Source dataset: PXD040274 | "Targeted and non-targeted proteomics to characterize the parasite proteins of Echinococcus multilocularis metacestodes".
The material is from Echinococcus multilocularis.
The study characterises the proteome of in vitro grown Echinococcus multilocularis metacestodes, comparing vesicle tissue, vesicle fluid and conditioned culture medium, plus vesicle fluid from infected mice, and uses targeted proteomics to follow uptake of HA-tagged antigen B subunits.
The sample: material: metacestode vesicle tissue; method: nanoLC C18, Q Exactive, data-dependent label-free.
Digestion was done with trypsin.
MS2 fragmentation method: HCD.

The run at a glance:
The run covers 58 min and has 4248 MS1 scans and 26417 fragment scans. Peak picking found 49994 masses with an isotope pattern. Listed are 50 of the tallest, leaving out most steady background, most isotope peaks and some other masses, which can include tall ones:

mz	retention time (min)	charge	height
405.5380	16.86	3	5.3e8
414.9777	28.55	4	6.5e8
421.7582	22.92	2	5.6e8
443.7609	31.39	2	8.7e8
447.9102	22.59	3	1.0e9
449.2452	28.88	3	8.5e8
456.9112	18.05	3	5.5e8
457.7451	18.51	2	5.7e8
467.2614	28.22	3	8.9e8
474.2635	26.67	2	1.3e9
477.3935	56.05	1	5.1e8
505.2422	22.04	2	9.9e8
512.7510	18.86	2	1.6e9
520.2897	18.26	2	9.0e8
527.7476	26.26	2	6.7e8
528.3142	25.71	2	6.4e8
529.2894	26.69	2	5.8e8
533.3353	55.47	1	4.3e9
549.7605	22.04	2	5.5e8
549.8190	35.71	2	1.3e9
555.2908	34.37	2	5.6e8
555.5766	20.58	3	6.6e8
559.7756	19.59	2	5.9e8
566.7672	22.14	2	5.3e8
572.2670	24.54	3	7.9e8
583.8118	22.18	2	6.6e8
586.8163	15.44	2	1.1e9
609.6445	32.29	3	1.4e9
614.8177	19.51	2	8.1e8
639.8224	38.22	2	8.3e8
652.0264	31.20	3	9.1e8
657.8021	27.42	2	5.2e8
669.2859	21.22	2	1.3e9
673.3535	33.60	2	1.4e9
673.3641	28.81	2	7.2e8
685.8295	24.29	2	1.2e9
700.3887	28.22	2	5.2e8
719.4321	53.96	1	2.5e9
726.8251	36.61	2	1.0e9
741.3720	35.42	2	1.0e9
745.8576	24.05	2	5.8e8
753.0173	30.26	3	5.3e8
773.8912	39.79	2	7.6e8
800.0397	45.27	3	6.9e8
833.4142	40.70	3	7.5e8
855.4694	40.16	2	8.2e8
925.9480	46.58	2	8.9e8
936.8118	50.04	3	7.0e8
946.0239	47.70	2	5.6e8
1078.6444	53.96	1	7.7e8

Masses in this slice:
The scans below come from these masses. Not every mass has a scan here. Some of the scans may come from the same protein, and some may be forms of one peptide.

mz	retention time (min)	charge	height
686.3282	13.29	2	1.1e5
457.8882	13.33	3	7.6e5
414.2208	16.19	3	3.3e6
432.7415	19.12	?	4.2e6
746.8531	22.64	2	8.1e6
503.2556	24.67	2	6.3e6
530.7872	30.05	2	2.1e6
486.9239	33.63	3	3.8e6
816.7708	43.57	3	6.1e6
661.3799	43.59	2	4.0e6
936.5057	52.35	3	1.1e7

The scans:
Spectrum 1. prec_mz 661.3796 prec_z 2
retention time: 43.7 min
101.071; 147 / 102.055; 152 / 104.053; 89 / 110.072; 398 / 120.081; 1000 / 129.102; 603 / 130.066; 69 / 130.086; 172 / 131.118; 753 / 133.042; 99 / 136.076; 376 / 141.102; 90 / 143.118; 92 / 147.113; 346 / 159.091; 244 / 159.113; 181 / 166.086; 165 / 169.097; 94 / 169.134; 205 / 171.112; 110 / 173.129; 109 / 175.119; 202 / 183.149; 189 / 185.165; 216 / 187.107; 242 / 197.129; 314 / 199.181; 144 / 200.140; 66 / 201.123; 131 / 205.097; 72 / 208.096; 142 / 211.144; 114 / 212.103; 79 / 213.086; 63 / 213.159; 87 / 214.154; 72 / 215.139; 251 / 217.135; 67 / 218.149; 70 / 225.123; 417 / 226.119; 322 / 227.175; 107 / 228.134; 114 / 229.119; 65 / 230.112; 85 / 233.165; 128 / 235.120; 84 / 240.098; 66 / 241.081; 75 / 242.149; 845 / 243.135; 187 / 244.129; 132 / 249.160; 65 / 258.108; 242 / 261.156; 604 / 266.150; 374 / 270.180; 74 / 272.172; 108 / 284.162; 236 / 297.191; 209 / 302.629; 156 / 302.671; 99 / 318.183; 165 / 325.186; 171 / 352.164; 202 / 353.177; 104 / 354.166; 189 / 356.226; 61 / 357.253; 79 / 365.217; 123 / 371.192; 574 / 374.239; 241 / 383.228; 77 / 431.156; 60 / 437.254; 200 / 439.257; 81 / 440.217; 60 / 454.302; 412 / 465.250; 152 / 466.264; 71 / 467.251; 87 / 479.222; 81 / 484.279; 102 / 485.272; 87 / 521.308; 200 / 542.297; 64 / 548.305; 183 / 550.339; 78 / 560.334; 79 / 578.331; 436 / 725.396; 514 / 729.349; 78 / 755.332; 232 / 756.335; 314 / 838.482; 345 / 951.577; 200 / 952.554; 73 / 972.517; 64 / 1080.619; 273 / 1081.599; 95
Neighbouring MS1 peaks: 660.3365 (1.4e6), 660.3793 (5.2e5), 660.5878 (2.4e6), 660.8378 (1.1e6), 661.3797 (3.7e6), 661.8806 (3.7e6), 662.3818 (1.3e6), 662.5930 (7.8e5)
Peptide: LQELLFGFINK - very strong
Protein: Eukaryotic translation initiation factor 5 (EmuJ_001188400, A0A068XYN2)
Marked peaks:
mz,ion
120.081,imm F
242.149,b2
261.156,y2
129.102,y1-H2O
371.192,b3
725.396,y6
578.331,y5
225.123,b2-NH3
147.113,y1
838.482,y7
1080.619,y9
374.239,y3
352.164,FGF internal
951.577,y8
521.308,y4
354.166,b3-NH3
130.086,y1-NH3
318.183,LFG internal
465.250,LFGF internal
102.055,imm E
101.071,imm Q
244.129,y2-NH3
353.177,b3-H2O
484.279,b4
467.251,b4-NH3
214.154,a2
466.264,b4-H2O
356.226,y3-H2O

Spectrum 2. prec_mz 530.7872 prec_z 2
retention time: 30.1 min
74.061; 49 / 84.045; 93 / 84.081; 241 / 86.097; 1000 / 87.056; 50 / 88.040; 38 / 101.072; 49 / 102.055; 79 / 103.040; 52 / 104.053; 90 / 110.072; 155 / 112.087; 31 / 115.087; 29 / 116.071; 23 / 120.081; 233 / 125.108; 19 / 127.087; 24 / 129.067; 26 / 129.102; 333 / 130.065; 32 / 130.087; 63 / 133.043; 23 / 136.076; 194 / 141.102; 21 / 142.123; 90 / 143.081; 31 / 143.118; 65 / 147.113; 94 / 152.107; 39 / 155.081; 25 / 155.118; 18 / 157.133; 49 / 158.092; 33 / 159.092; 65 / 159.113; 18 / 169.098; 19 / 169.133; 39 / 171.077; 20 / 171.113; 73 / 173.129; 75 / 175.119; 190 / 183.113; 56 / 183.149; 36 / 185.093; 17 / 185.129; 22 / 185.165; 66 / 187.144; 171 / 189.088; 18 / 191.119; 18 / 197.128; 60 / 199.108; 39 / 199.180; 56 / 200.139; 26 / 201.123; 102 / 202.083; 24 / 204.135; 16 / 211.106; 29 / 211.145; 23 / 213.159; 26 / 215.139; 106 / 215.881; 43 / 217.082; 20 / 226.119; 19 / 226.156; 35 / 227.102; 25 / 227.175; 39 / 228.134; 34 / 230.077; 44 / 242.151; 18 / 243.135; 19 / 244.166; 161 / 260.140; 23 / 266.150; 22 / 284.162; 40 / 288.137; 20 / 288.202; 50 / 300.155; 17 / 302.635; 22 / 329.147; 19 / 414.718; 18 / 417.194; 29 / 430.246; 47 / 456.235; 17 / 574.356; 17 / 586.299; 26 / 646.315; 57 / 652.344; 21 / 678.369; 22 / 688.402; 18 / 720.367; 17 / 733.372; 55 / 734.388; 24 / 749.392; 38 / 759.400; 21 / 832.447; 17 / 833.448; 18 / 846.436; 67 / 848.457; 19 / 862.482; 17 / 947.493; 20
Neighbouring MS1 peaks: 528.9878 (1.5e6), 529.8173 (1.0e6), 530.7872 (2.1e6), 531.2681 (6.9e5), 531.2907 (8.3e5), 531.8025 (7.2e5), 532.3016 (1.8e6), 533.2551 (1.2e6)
Peptide: LTSITDWPK - very strong
Protein: Protein flightless 1 (EmuJ_000235000, A0A087W1S4)
Marked peaks:
mz,ion
86.097,imm L/I
129.102,y1-H2O
84.081,imm K-NH3
187.144,a2
244.166,y2
215.139,b2
147.113,y1
846.436,y7
159.092,imm W
130.087,y1-NH3
197.128,b2-H2O
646.315,y5
74.061,imm T
430.246,y3
284.162,b3-H2O
88.040,imm D
226.156,y2-H2O
759.400,y6
947.493,y8
414.718,y7-H2O^2

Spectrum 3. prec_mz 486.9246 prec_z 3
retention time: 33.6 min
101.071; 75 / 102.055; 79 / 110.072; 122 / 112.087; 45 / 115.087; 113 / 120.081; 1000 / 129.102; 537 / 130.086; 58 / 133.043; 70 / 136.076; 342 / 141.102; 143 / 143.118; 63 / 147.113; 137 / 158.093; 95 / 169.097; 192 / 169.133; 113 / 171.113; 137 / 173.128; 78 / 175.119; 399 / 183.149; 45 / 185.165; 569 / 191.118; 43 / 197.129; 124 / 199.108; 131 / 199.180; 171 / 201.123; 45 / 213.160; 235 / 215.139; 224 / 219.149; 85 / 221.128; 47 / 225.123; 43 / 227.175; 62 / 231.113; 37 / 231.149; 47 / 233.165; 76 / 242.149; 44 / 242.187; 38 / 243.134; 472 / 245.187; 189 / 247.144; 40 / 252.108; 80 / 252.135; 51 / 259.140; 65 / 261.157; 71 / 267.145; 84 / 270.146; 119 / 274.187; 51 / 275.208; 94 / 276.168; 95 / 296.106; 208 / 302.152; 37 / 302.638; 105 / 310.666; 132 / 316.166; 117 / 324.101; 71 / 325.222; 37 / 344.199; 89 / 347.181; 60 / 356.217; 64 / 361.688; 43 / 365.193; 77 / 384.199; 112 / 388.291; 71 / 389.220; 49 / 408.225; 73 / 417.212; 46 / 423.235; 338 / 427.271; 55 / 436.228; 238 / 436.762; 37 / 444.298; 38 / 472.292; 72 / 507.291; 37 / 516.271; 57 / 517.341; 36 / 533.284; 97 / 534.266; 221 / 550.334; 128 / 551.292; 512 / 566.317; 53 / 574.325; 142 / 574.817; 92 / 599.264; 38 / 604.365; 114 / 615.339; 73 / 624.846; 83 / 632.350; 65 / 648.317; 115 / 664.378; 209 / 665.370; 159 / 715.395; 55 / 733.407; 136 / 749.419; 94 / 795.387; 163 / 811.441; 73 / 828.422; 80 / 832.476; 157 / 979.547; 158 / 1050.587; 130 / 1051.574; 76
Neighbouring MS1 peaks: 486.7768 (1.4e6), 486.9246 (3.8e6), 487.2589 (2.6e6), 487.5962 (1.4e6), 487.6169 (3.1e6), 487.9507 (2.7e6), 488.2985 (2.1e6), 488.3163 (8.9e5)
Peptide: C(cam)YKPVFLQFTR - very strong
Protein: Eukaryotic translation initiation factor 5 (EmuJ_001188400, A0A068XYN2)
Marked peaks:
mz,ion
120.081,imm F
551.292,y4
175.119,y1
136.076,imm Y
423.235,y3
534.266,y4-NH3
664.378,y5
296.106,a2
795.387,b6
648.317,b5
533.284,y4-H2O
276.168,y2
158.093,y1-NH3
344.199,PVF internal
267.145,y4-H2O^2
101.071,imm Q
811.441,y6
472.292,KPVF internal
324.101,b2
133.043,a1
259.140,y2-NH3
389.220,YKP internal
112.087,imm R-NH3
325.222,KPV internal
Likely interfering peptide: LVTPAFVESELKK, charge 3, m/z 487.62; its peaks: y1 147.113, b2 213.160, y2 275.208, y3 388.291, y5 604.365, y6 733.407, y7 832.476, y8 979.547, y9 1050.587

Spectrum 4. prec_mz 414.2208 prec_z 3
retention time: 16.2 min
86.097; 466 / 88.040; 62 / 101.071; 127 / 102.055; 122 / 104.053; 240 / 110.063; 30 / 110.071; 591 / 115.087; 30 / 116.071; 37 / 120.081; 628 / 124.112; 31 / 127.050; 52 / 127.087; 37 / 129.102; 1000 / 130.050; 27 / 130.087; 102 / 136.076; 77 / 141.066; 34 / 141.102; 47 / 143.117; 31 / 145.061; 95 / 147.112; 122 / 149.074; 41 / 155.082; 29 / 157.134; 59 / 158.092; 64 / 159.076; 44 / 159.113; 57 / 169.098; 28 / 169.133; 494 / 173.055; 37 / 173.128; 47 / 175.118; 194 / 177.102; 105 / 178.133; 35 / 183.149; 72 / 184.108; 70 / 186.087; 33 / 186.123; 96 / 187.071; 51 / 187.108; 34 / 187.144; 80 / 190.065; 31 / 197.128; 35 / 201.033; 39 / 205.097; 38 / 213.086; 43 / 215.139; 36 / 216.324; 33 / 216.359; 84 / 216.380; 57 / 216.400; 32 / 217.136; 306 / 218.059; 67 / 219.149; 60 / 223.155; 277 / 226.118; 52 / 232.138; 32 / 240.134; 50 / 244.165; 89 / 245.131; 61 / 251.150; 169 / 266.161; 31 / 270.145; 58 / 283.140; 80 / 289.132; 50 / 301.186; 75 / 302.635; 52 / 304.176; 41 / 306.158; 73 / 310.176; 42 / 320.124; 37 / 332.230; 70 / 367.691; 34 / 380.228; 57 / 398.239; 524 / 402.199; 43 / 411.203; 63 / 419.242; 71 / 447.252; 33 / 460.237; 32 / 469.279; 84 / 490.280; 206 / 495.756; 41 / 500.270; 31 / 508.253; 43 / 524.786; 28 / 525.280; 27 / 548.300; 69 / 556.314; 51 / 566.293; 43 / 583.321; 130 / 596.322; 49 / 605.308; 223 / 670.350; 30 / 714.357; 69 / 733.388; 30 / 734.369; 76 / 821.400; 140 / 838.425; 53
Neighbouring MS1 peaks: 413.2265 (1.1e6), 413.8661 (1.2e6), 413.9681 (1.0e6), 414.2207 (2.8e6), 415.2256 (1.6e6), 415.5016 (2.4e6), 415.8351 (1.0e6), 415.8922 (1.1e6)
Peptide: HIAGEKDAIMR - very strong
Protein: Protein flightless 1 (EmuJ_000235000, A0A087W1S4)
Marked peaks:
mz,ion
110.071,imm H
86.097,imm L/I
223.155,a2
104.053,imm M
605.308,y5
490.280,y4
175.118,y1
251.150,b2
102.055,imm E
306.158,y2
419.242,y3
158.092,y1-NH3
88.040,imm D
289.132,y2-NH3
508.253,b5
304.176,b3-H2O
495.756,y9^2
460.237,y8^2
Likely interfering peptide: DGFVSGETDGKK, charge 3, m/z 413.87; its peaks: y1 147.112, b2 173.055, b3 320.124, y3 332.230, y4 447.252, y5 548.300, y7 734.369, y8 821.400

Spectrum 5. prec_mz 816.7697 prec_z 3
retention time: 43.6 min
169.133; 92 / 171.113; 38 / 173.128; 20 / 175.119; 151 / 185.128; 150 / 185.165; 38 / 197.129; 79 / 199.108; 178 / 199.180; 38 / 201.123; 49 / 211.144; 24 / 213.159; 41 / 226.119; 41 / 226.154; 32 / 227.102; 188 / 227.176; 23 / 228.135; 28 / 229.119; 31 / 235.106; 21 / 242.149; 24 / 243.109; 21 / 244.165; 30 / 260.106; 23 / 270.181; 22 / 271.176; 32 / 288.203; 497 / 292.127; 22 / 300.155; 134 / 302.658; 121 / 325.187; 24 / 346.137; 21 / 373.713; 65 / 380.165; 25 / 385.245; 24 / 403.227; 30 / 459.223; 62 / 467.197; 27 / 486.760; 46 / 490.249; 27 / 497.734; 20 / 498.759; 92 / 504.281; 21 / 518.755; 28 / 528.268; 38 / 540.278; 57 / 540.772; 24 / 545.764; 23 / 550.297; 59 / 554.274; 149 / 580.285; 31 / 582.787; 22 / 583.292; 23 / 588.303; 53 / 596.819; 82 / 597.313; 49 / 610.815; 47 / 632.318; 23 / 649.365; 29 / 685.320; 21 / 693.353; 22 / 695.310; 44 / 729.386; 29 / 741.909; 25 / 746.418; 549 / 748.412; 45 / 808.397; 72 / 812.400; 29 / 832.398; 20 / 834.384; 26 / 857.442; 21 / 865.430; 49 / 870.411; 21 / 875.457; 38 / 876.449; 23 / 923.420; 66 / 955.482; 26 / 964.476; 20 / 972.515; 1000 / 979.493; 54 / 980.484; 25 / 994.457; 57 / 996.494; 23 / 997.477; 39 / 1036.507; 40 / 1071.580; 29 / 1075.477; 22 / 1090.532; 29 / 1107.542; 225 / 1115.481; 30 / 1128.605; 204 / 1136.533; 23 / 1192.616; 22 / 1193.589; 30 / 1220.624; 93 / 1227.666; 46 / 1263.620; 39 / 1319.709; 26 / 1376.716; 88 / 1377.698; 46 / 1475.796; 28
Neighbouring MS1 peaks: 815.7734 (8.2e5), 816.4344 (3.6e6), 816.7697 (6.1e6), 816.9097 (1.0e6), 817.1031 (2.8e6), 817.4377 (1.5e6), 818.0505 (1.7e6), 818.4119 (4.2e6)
Peptide: LADLDLSHNQLVGVPEPVFDLR selected as M+1 - very strong
Protein: Protein flightless 1 (EmuJ_000235000, A0A087W1S4)
Marked peaks:
mz,ion
972.515,y8
746.418,y6
288.203,y2
1107.542,b10
1128.605,y10
227.102,PE internal
199.108,PE-CO internal
175.119,y1
185.128,b2
554.274,b10^2
300.155,b3
1220.624,b11
169.133,VP-CO internal
1376.716,b13
197.129,VP internal
373.713,y6^2
459.223,PVFD internal
550.297,y4
979.493,b9
201.123,LS internal
610.815,b11^2
1227.666,y11
486.760,y8^2
213.159,LV internal
185.165,LV-CO internal
528.268,b5
875.457,y7
271.176,y2-NH3
229.119,DL internal
403.227,y3
1071.580,y9
649.365,y5
729.386,y6-NH3
1475.796,b14
467.197,SHNQ internal
490.249,b9^2
955.482,y8-NH3
380.165,HNQ internal
242.149,QL internal
325.187,y5^2
545.764,b10-NH3^2
270.181,LVG internal
857.442,y7-H2O
243.109,NQ internal
685.320,PEPVFD internal
173.128,LS-CO internal

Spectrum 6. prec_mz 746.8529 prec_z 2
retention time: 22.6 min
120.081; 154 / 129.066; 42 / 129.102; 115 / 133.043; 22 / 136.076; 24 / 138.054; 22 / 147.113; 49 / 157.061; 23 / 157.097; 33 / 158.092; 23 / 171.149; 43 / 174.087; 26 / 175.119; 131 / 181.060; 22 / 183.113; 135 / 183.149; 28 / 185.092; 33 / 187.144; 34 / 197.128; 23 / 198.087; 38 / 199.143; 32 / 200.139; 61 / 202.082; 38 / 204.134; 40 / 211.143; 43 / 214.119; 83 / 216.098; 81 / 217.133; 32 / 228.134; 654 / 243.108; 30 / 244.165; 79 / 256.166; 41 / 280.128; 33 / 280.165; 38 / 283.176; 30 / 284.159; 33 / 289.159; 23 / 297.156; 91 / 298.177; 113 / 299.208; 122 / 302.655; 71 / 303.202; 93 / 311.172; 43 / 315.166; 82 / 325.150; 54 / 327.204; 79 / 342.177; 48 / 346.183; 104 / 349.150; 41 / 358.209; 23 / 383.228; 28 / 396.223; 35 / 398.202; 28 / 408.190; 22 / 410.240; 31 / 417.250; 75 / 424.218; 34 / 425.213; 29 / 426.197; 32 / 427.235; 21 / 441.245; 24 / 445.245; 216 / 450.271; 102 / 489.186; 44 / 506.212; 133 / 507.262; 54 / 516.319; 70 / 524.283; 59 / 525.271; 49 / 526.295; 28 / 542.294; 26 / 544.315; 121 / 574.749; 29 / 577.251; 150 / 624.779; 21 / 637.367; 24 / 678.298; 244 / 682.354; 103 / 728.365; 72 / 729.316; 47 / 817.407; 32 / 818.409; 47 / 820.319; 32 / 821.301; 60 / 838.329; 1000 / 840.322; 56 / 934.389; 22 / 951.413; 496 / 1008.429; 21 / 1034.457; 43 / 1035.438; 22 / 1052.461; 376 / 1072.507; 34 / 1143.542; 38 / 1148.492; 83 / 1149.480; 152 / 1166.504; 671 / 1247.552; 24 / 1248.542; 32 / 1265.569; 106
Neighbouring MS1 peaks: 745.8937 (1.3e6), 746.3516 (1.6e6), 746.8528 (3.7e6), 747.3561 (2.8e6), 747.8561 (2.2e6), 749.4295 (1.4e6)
Peptide: AGVVNTIC(cam)TAC(cam)GNR - very strong
Protein: Eukaryotic translation initiation factor 5 (EmuJ_001188400, A0A068XYN2)
Marked peaks:
mz,ion
838.329,y7
1166.504,y10
228.134,b3
951.413,y8
1052.461,y9
678.298,y6
1149.480,y10-NH3
577.251,y5
506.212,y4
175.119,y1
299.208,a4
129.102,GV-CO internal
1265.569,y11
346.183,y3
297.156,VNT-H2O internal
214.119,VN internal
1148.492,y10-H2O
315.166,VNT internal
216.098,NT internal
327.204,b4
200.139,a3
821.301,y7-NH3
524.283,b6-H2O
525.271,b6-NH3
489.186,y4-NH3
1034.457,y9-H2O
171.149,VV-CO internal
129.066,b2
256.166,GVV internal
198.087,NT-H2O internal
424.218,b5-NH3
157.097,GV internal
1248.542,y11-NH3
199.143,VV internal
820.319,y7-H2O
574.749,y10-H2O^2
542.294,b6
637.367,b7-H2O
1247.552,y11-H2O
441.245,b5
158.092,y1-NH3
289.159,y2
934.389,y8-NH3
1035.438,y9-NH3
133.043,imm C(cam)
624.779,y11-NH3^2

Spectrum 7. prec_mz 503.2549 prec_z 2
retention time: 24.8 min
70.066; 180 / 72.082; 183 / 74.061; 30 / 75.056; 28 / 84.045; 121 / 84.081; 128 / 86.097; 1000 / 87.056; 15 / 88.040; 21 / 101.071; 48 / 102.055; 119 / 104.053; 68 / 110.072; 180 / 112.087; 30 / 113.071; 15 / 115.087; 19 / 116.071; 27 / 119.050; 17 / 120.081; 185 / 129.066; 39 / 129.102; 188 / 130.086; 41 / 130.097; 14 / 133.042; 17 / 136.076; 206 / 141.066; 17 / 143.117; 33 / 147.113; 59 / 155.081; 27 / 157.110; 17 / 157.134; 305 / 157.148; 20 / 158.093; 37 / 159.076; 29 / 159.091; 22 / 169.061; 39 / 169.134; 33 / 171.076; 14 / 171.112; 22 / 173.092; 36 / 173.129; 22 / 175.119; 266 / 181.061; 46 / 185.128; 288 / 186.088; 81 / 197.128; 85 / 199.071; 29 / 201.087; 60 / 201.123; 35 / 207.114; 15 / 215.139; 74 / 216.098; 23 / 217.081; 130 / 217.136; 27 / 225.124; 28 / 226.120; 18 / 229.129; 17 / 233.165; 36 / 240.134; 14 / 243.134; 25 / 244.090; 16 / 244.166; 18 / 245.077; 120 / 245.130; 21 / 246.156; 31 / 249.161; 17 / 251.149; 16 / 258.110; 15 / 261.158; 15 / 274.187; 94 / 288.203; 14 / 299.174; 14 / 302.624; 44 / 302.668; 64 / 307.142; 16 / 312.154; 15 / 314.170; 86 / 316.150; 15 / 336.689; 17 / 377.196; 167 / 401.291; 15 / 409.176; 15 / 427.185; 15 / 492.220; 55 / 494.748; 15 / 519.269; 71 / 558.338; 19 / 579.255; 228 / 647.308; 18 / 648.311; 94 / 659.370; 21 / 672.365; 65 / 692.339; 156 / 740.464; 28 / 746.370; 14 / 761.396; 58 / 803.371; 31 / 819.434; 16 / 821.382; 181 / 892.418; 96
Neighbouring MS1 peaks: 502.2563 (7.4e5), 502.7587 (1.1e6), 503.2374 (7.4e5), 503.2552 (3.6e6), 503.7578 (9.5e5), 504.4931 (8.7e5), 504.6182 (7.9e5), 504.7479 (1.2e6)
Peptide: LAELSDMAR - very strong
Protein: Eukaryotic translation initiation factor 5 (EmuJ_001188400, A0A068XYN2)
Marked peaks:
mz,ion
86.097,imm L/I
157.134,a2
185.128,b2
175.119,y1
579.255,y5
821.382,y7
377.196,y3
692.339,y6
84.045,imm E-H2O
102.055,imm E
892.418,y8
314.170,b3
215.139,EL-CO internal
104.053,imm M
201.087,AE internal
492.220,y4
158.093,y1-NH3
173.092,AE-CO internal
201.123,LS internal
246.156,y2
803.371,y7-H2O
112.087,imm R-NH3
225.124,EL-H2O internal
243.134,EL internal
173.129,LS-CO internal
88.040,imm D
229.129,y2-NH3
157.110,y1-H2O
316.150,LSD internal

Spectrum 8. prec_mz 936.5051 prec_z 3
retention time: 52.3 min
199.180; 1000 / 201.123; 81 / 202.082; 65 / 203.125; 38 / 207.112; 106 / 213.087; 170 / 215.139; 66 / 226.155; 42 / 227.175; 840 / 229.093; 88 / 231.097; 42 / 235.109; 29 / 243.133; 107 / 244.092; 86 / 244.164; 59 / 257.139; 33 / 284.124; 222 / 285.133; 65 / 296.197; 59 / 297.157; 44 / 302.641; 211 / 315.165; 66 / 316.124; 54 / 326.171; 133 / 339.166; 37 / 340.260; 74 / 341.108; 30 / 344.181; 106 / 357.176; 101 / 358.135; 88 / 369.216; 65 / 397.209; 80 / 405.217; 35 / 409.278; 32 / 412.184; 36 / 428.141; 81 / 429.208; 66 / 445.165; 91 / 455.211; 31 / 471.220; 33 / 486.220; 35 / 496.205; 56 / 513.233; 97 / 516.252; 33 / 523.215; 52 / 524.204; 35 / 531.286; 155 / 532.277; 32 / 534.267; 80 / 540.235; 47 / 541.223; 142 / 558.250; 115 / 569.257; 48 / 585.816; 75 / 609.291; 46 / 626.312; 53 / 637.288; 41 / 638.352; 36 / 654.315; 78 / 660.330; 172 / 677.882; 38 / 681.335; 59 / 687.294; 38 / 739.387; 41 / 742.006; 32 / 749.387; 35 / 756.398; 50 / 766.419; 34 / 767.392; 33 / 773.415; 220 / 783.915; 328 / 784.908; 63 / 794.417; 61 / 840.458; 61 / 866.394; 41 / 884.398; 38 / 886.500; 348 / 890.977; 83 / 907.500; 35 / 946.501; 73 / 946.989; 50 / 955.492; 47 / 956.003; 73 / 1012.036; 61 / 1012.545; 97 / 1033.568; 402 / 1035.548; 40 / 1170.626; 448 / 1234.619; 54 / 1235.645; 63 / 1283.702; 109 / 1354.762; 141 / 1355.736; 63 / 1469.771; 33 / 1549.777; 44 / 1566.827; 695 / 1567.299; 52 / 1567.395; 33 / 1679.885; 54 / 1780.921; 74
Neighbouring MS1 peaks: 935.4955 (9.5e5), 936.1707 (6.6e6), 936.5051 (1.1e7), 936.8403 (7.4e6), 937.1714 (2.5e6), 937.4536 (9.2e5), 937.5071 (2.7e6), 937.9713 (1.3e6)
Peptide: LILSNNELETLPDAIHFLIENLER selected as M+1 - strong
Protein: Protein flightless 1 (EmuJ_000235000, A0A087W1S4)
Marked peaks:
mz,ion
199.180,a2
227.175,b2
1566.827,y13
1170.626,y9
1033.568,y8
886.500,y7
783.915,y13^2
284.124,PDA internal
773.415,y6
660.330,y5
213.087,PD internal
531.286,y4
1354.762,y11
326.171,LPD internal
1283.702,y10
243.133,EL internal
344.181,LET internal
357.176,NEL internal
1012.545,y17^2 isotope
445.165,SNNE internal
358.135,NNE internal
229.093,NN internal
244.092,NE internal
890.977,y15^2
201.123,LS internal
534.267,PDAIH internal
397.209,LPDA internal
585.816,y9^2
340.260,b3
946.501,y16-H2O^2
315.165,LSN internal
429.208,LSNN internal
215.139,TL internal
202.082,SN internal
285.133,HF internal
1012.036,y17^2
840.458,y14^2
681.335,PDAIHF internal
316.124,SNN internal
1679.885,y14
756.398,y6-NH3
946.989,y16-NH3^2
955.492,y16^2
297.157,LSN-H2O internal
1549.777,y13-NH3
231.097,ET internal
677.882,y11^2
339.166,NEL-H2O internal
638.352,b6-NH3
486.220,NELE internal
766.419,b7-H2O
257.139,y4-H2O^2
1469.771,y12
471.220,NNEL internal
767.392,b7-NH3
409.278,b4-H2O

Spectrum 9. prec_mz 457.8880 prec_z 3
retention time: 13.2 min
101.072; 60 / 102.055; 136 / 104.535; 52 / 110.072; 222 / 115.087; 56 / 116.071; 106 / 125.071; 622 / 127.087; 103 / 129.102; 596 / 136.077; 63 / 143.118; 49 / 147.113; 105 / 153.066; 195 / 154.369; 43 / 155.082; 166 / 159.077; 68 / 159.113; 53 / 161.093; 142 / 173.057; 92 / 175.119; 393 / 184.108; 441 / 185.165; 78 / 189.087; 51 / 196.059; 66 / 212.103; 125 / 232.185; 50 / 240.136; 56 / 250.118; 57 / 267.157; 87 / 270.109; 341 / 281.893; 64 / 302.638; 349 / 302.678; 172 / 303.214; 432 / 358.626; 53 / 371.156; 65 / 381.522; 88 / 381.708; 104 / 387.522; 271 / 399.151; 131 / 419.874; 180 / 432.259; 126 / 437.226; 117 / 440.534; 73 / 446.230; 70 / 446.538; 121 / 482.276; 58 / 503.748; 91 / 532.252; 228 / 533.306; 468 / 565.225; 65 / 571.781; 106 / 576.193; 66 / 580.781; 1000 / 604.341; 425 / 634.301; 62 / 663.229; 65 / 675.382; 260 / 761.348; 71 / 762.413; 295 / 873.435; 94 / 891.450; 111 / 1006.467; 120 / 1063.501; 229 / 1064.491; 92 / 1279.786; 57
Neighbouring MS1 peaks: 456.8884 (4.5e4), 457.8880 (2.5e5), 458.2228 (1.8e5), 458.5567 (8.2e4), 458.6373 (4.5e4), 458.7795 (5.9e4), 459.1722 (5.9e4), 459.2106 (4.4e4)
Peptide: NPPGDESAATEKR - very strong
Protein: Eukaryotic translation initiation factor 5 (EmuJ_001188400, A0A068XYN2)
Marked peaks:
mz,ion
580.781,y11^2
533.306,y4
184.108,a2
303.214,y2
604.341,y5
175.119,y1
270.109,PGD internal
762.413,y7
387.522,y11^3
675.382,y6
1063.501,y10
532.252,y10^2
419.874,y12^3
302.678,y5^2
155.082,PG internal
102.055,imm E
399.151,PGDE internal
432.259,y3
212.103,b2
1006.467,y9
437.226,y8-H2O^2
891.450,y8
571.781,y11-H2O^2
381.708,y7^2
127.087,PG-CO internal
873.435,y8-H2O
173.057,GD internal
503.748,y9^2
267.157,y4^2
446.230,y8^2
159.077,SA internal

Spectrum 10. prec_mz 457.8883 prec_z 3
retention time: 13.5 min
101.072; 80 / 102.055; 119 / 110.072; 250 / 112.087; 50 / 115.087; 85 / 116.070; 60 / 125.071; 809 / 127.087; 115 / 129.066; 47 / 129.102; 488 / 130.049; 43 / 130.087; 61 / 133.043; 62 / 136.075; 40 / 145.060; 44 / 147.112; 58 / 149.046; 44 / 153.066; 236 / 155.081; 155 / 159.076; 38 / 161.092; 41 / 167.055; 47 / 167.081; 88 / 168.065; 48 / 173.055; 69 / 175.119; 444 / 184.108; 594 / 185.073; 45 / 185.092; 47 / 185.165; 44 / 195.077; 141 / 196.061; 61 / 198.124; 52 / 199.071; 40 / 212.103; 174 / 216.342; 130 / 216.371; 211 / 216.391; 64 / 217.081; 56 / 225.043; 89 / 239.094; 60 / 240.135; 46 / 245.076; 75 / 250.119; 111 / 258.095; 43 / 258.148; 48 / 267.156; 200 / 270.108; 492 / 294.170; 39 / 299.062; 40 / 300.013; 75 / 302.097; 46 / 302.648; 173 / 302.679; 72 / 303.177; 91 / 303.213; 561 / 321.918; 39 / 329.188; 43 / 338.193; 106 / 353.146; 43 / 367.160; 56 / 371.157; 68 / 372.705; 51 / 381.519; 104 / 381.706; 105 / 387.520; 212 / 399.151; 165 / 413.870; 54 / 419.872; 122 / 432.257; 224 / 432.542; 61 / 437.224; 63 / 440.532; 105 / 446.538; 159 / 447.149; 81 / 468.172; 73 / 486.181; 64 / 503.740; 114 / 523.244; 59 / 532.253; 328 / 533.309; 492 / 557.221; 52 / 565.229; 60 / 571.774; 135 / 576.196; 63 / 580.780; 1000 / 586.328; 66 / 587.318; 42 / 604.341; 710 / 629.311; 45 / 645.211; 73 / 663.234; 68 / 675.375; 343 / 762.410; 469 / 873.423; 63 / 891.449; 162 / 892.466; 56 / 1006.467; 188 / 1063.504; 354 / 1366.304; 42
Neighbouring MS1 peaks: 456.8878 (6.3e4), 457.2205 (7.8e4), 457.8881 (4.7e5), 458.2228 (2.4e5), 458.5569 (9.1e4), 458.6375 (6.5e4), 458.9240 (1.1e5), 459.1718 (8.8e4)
Same precursor as scan 9 and at about the same time. The peaks in common include that scan's y7^2, y8, y9^2, y10, y10^2, y11^2, y11^3 and y12^3.
Peptide: NPPGDESAATEKR - very strong
Protein: Eukaryotic translation initiation factor 5 (EmuJ_001188400, A0A068XYN2)
Marked peaks:
mz,ion
580.780,y11^2
604.341,y5
184.108,a2
303.213,y2
270.108,PGD internal
533.309,y4
762.410,y7
175.119,y1
1063.504,y10
675.375,y6
532.253,y10^2
432.257,y3
387.520,y11^3
267.156,y4^2
212.103,b2
399.151,PGDE internal
891.449,y8
155.081,PG internal
195.077,b2-NH3
571.774,y11-H2O^2
419.872,y12^3
102.055,imm E
127.087,PG-CO internal
503.740,y9^2
338.193,y6^2
381.706,y7^2
245.076,DE internal
173.055,GD internal
586.328,y5-H2O
486.181,PGDES internal
437.224,y8-H2O^2
523.244,y10-H2O^2
367.160,PPGD internal
217.081,ES internal
557.221,PGDESA internal
372.705,y7-H2O^2
112.087,imm R-NH3
258.148,y4-H2O^2
302.097,GDE internal
629.311,y12^2
145.060,GD-CO internal
329.188,y6-H2O^2
587.318,y5-NH3
199.071,ES-H2O internal
159.076,SA internal

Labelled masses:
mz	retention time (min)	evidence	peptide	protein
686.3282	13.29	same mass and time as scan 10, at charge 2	NPPGDESAATEKR	Eukaryotic translation initiation factor 5 (A0A068XYN2)
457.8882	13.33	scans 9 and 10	NPPGDESAATEKR	Eukaryotic translation initiation factor 5 (A0A068XYN2)
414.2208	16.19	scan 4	HIAGEKDAIMR	Protein flightless 1 (A0A087W1S4)
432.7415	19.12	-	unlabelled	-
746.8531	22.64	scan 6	AGVVNTIC(cam)TAC(cam)GNR	Eukaryotic translation initiation factor 5 (A0A068XYN2)
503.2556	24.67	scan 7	LAELSDMAR	Eukaryotic translation initiation factor 5 (A0A068XYN2)
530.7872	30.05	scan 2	LTSITDWPK	Protein flightless 1 (A0A087W1S4)
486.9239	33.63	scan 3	C(cam)YKPVFLQFTR	Eukaryotic translation initiation factor 5 (A0A068XYN2)
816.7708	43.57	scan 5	LADLDLSHNQLVGVPEPVFDLR selected as M+1	Protein flightless 1 (A0A087W1S4)
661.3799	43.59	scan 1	LQELLFGFINK	Eukaryotic translation initiation factor 5 (A0A068XYN2)
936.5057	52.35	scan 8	LILSNNELETLPDAIHFLIENLER selected as M+1	Protein flightless 1 (A0A087W1S4)

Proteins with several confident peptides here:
- Scans 1, 3, 6, 7, 9 and 10: 5 peptides of Eukaryotic translation initiation factor 5 (EmuJ_001188400, A0A068XYN2). These scans cover residues 85-95, 115-128, 144-156, 210-218 and 291-301 of its 441 residues.
- Scans 2, 4, 5 and 8: 4 peptides of Protein flightless 1 (EmuJ_000235000, A0A087W1S4). These scans cover residues 105-113, 263-284, 383-406 and 501-511 of its 1409 residues.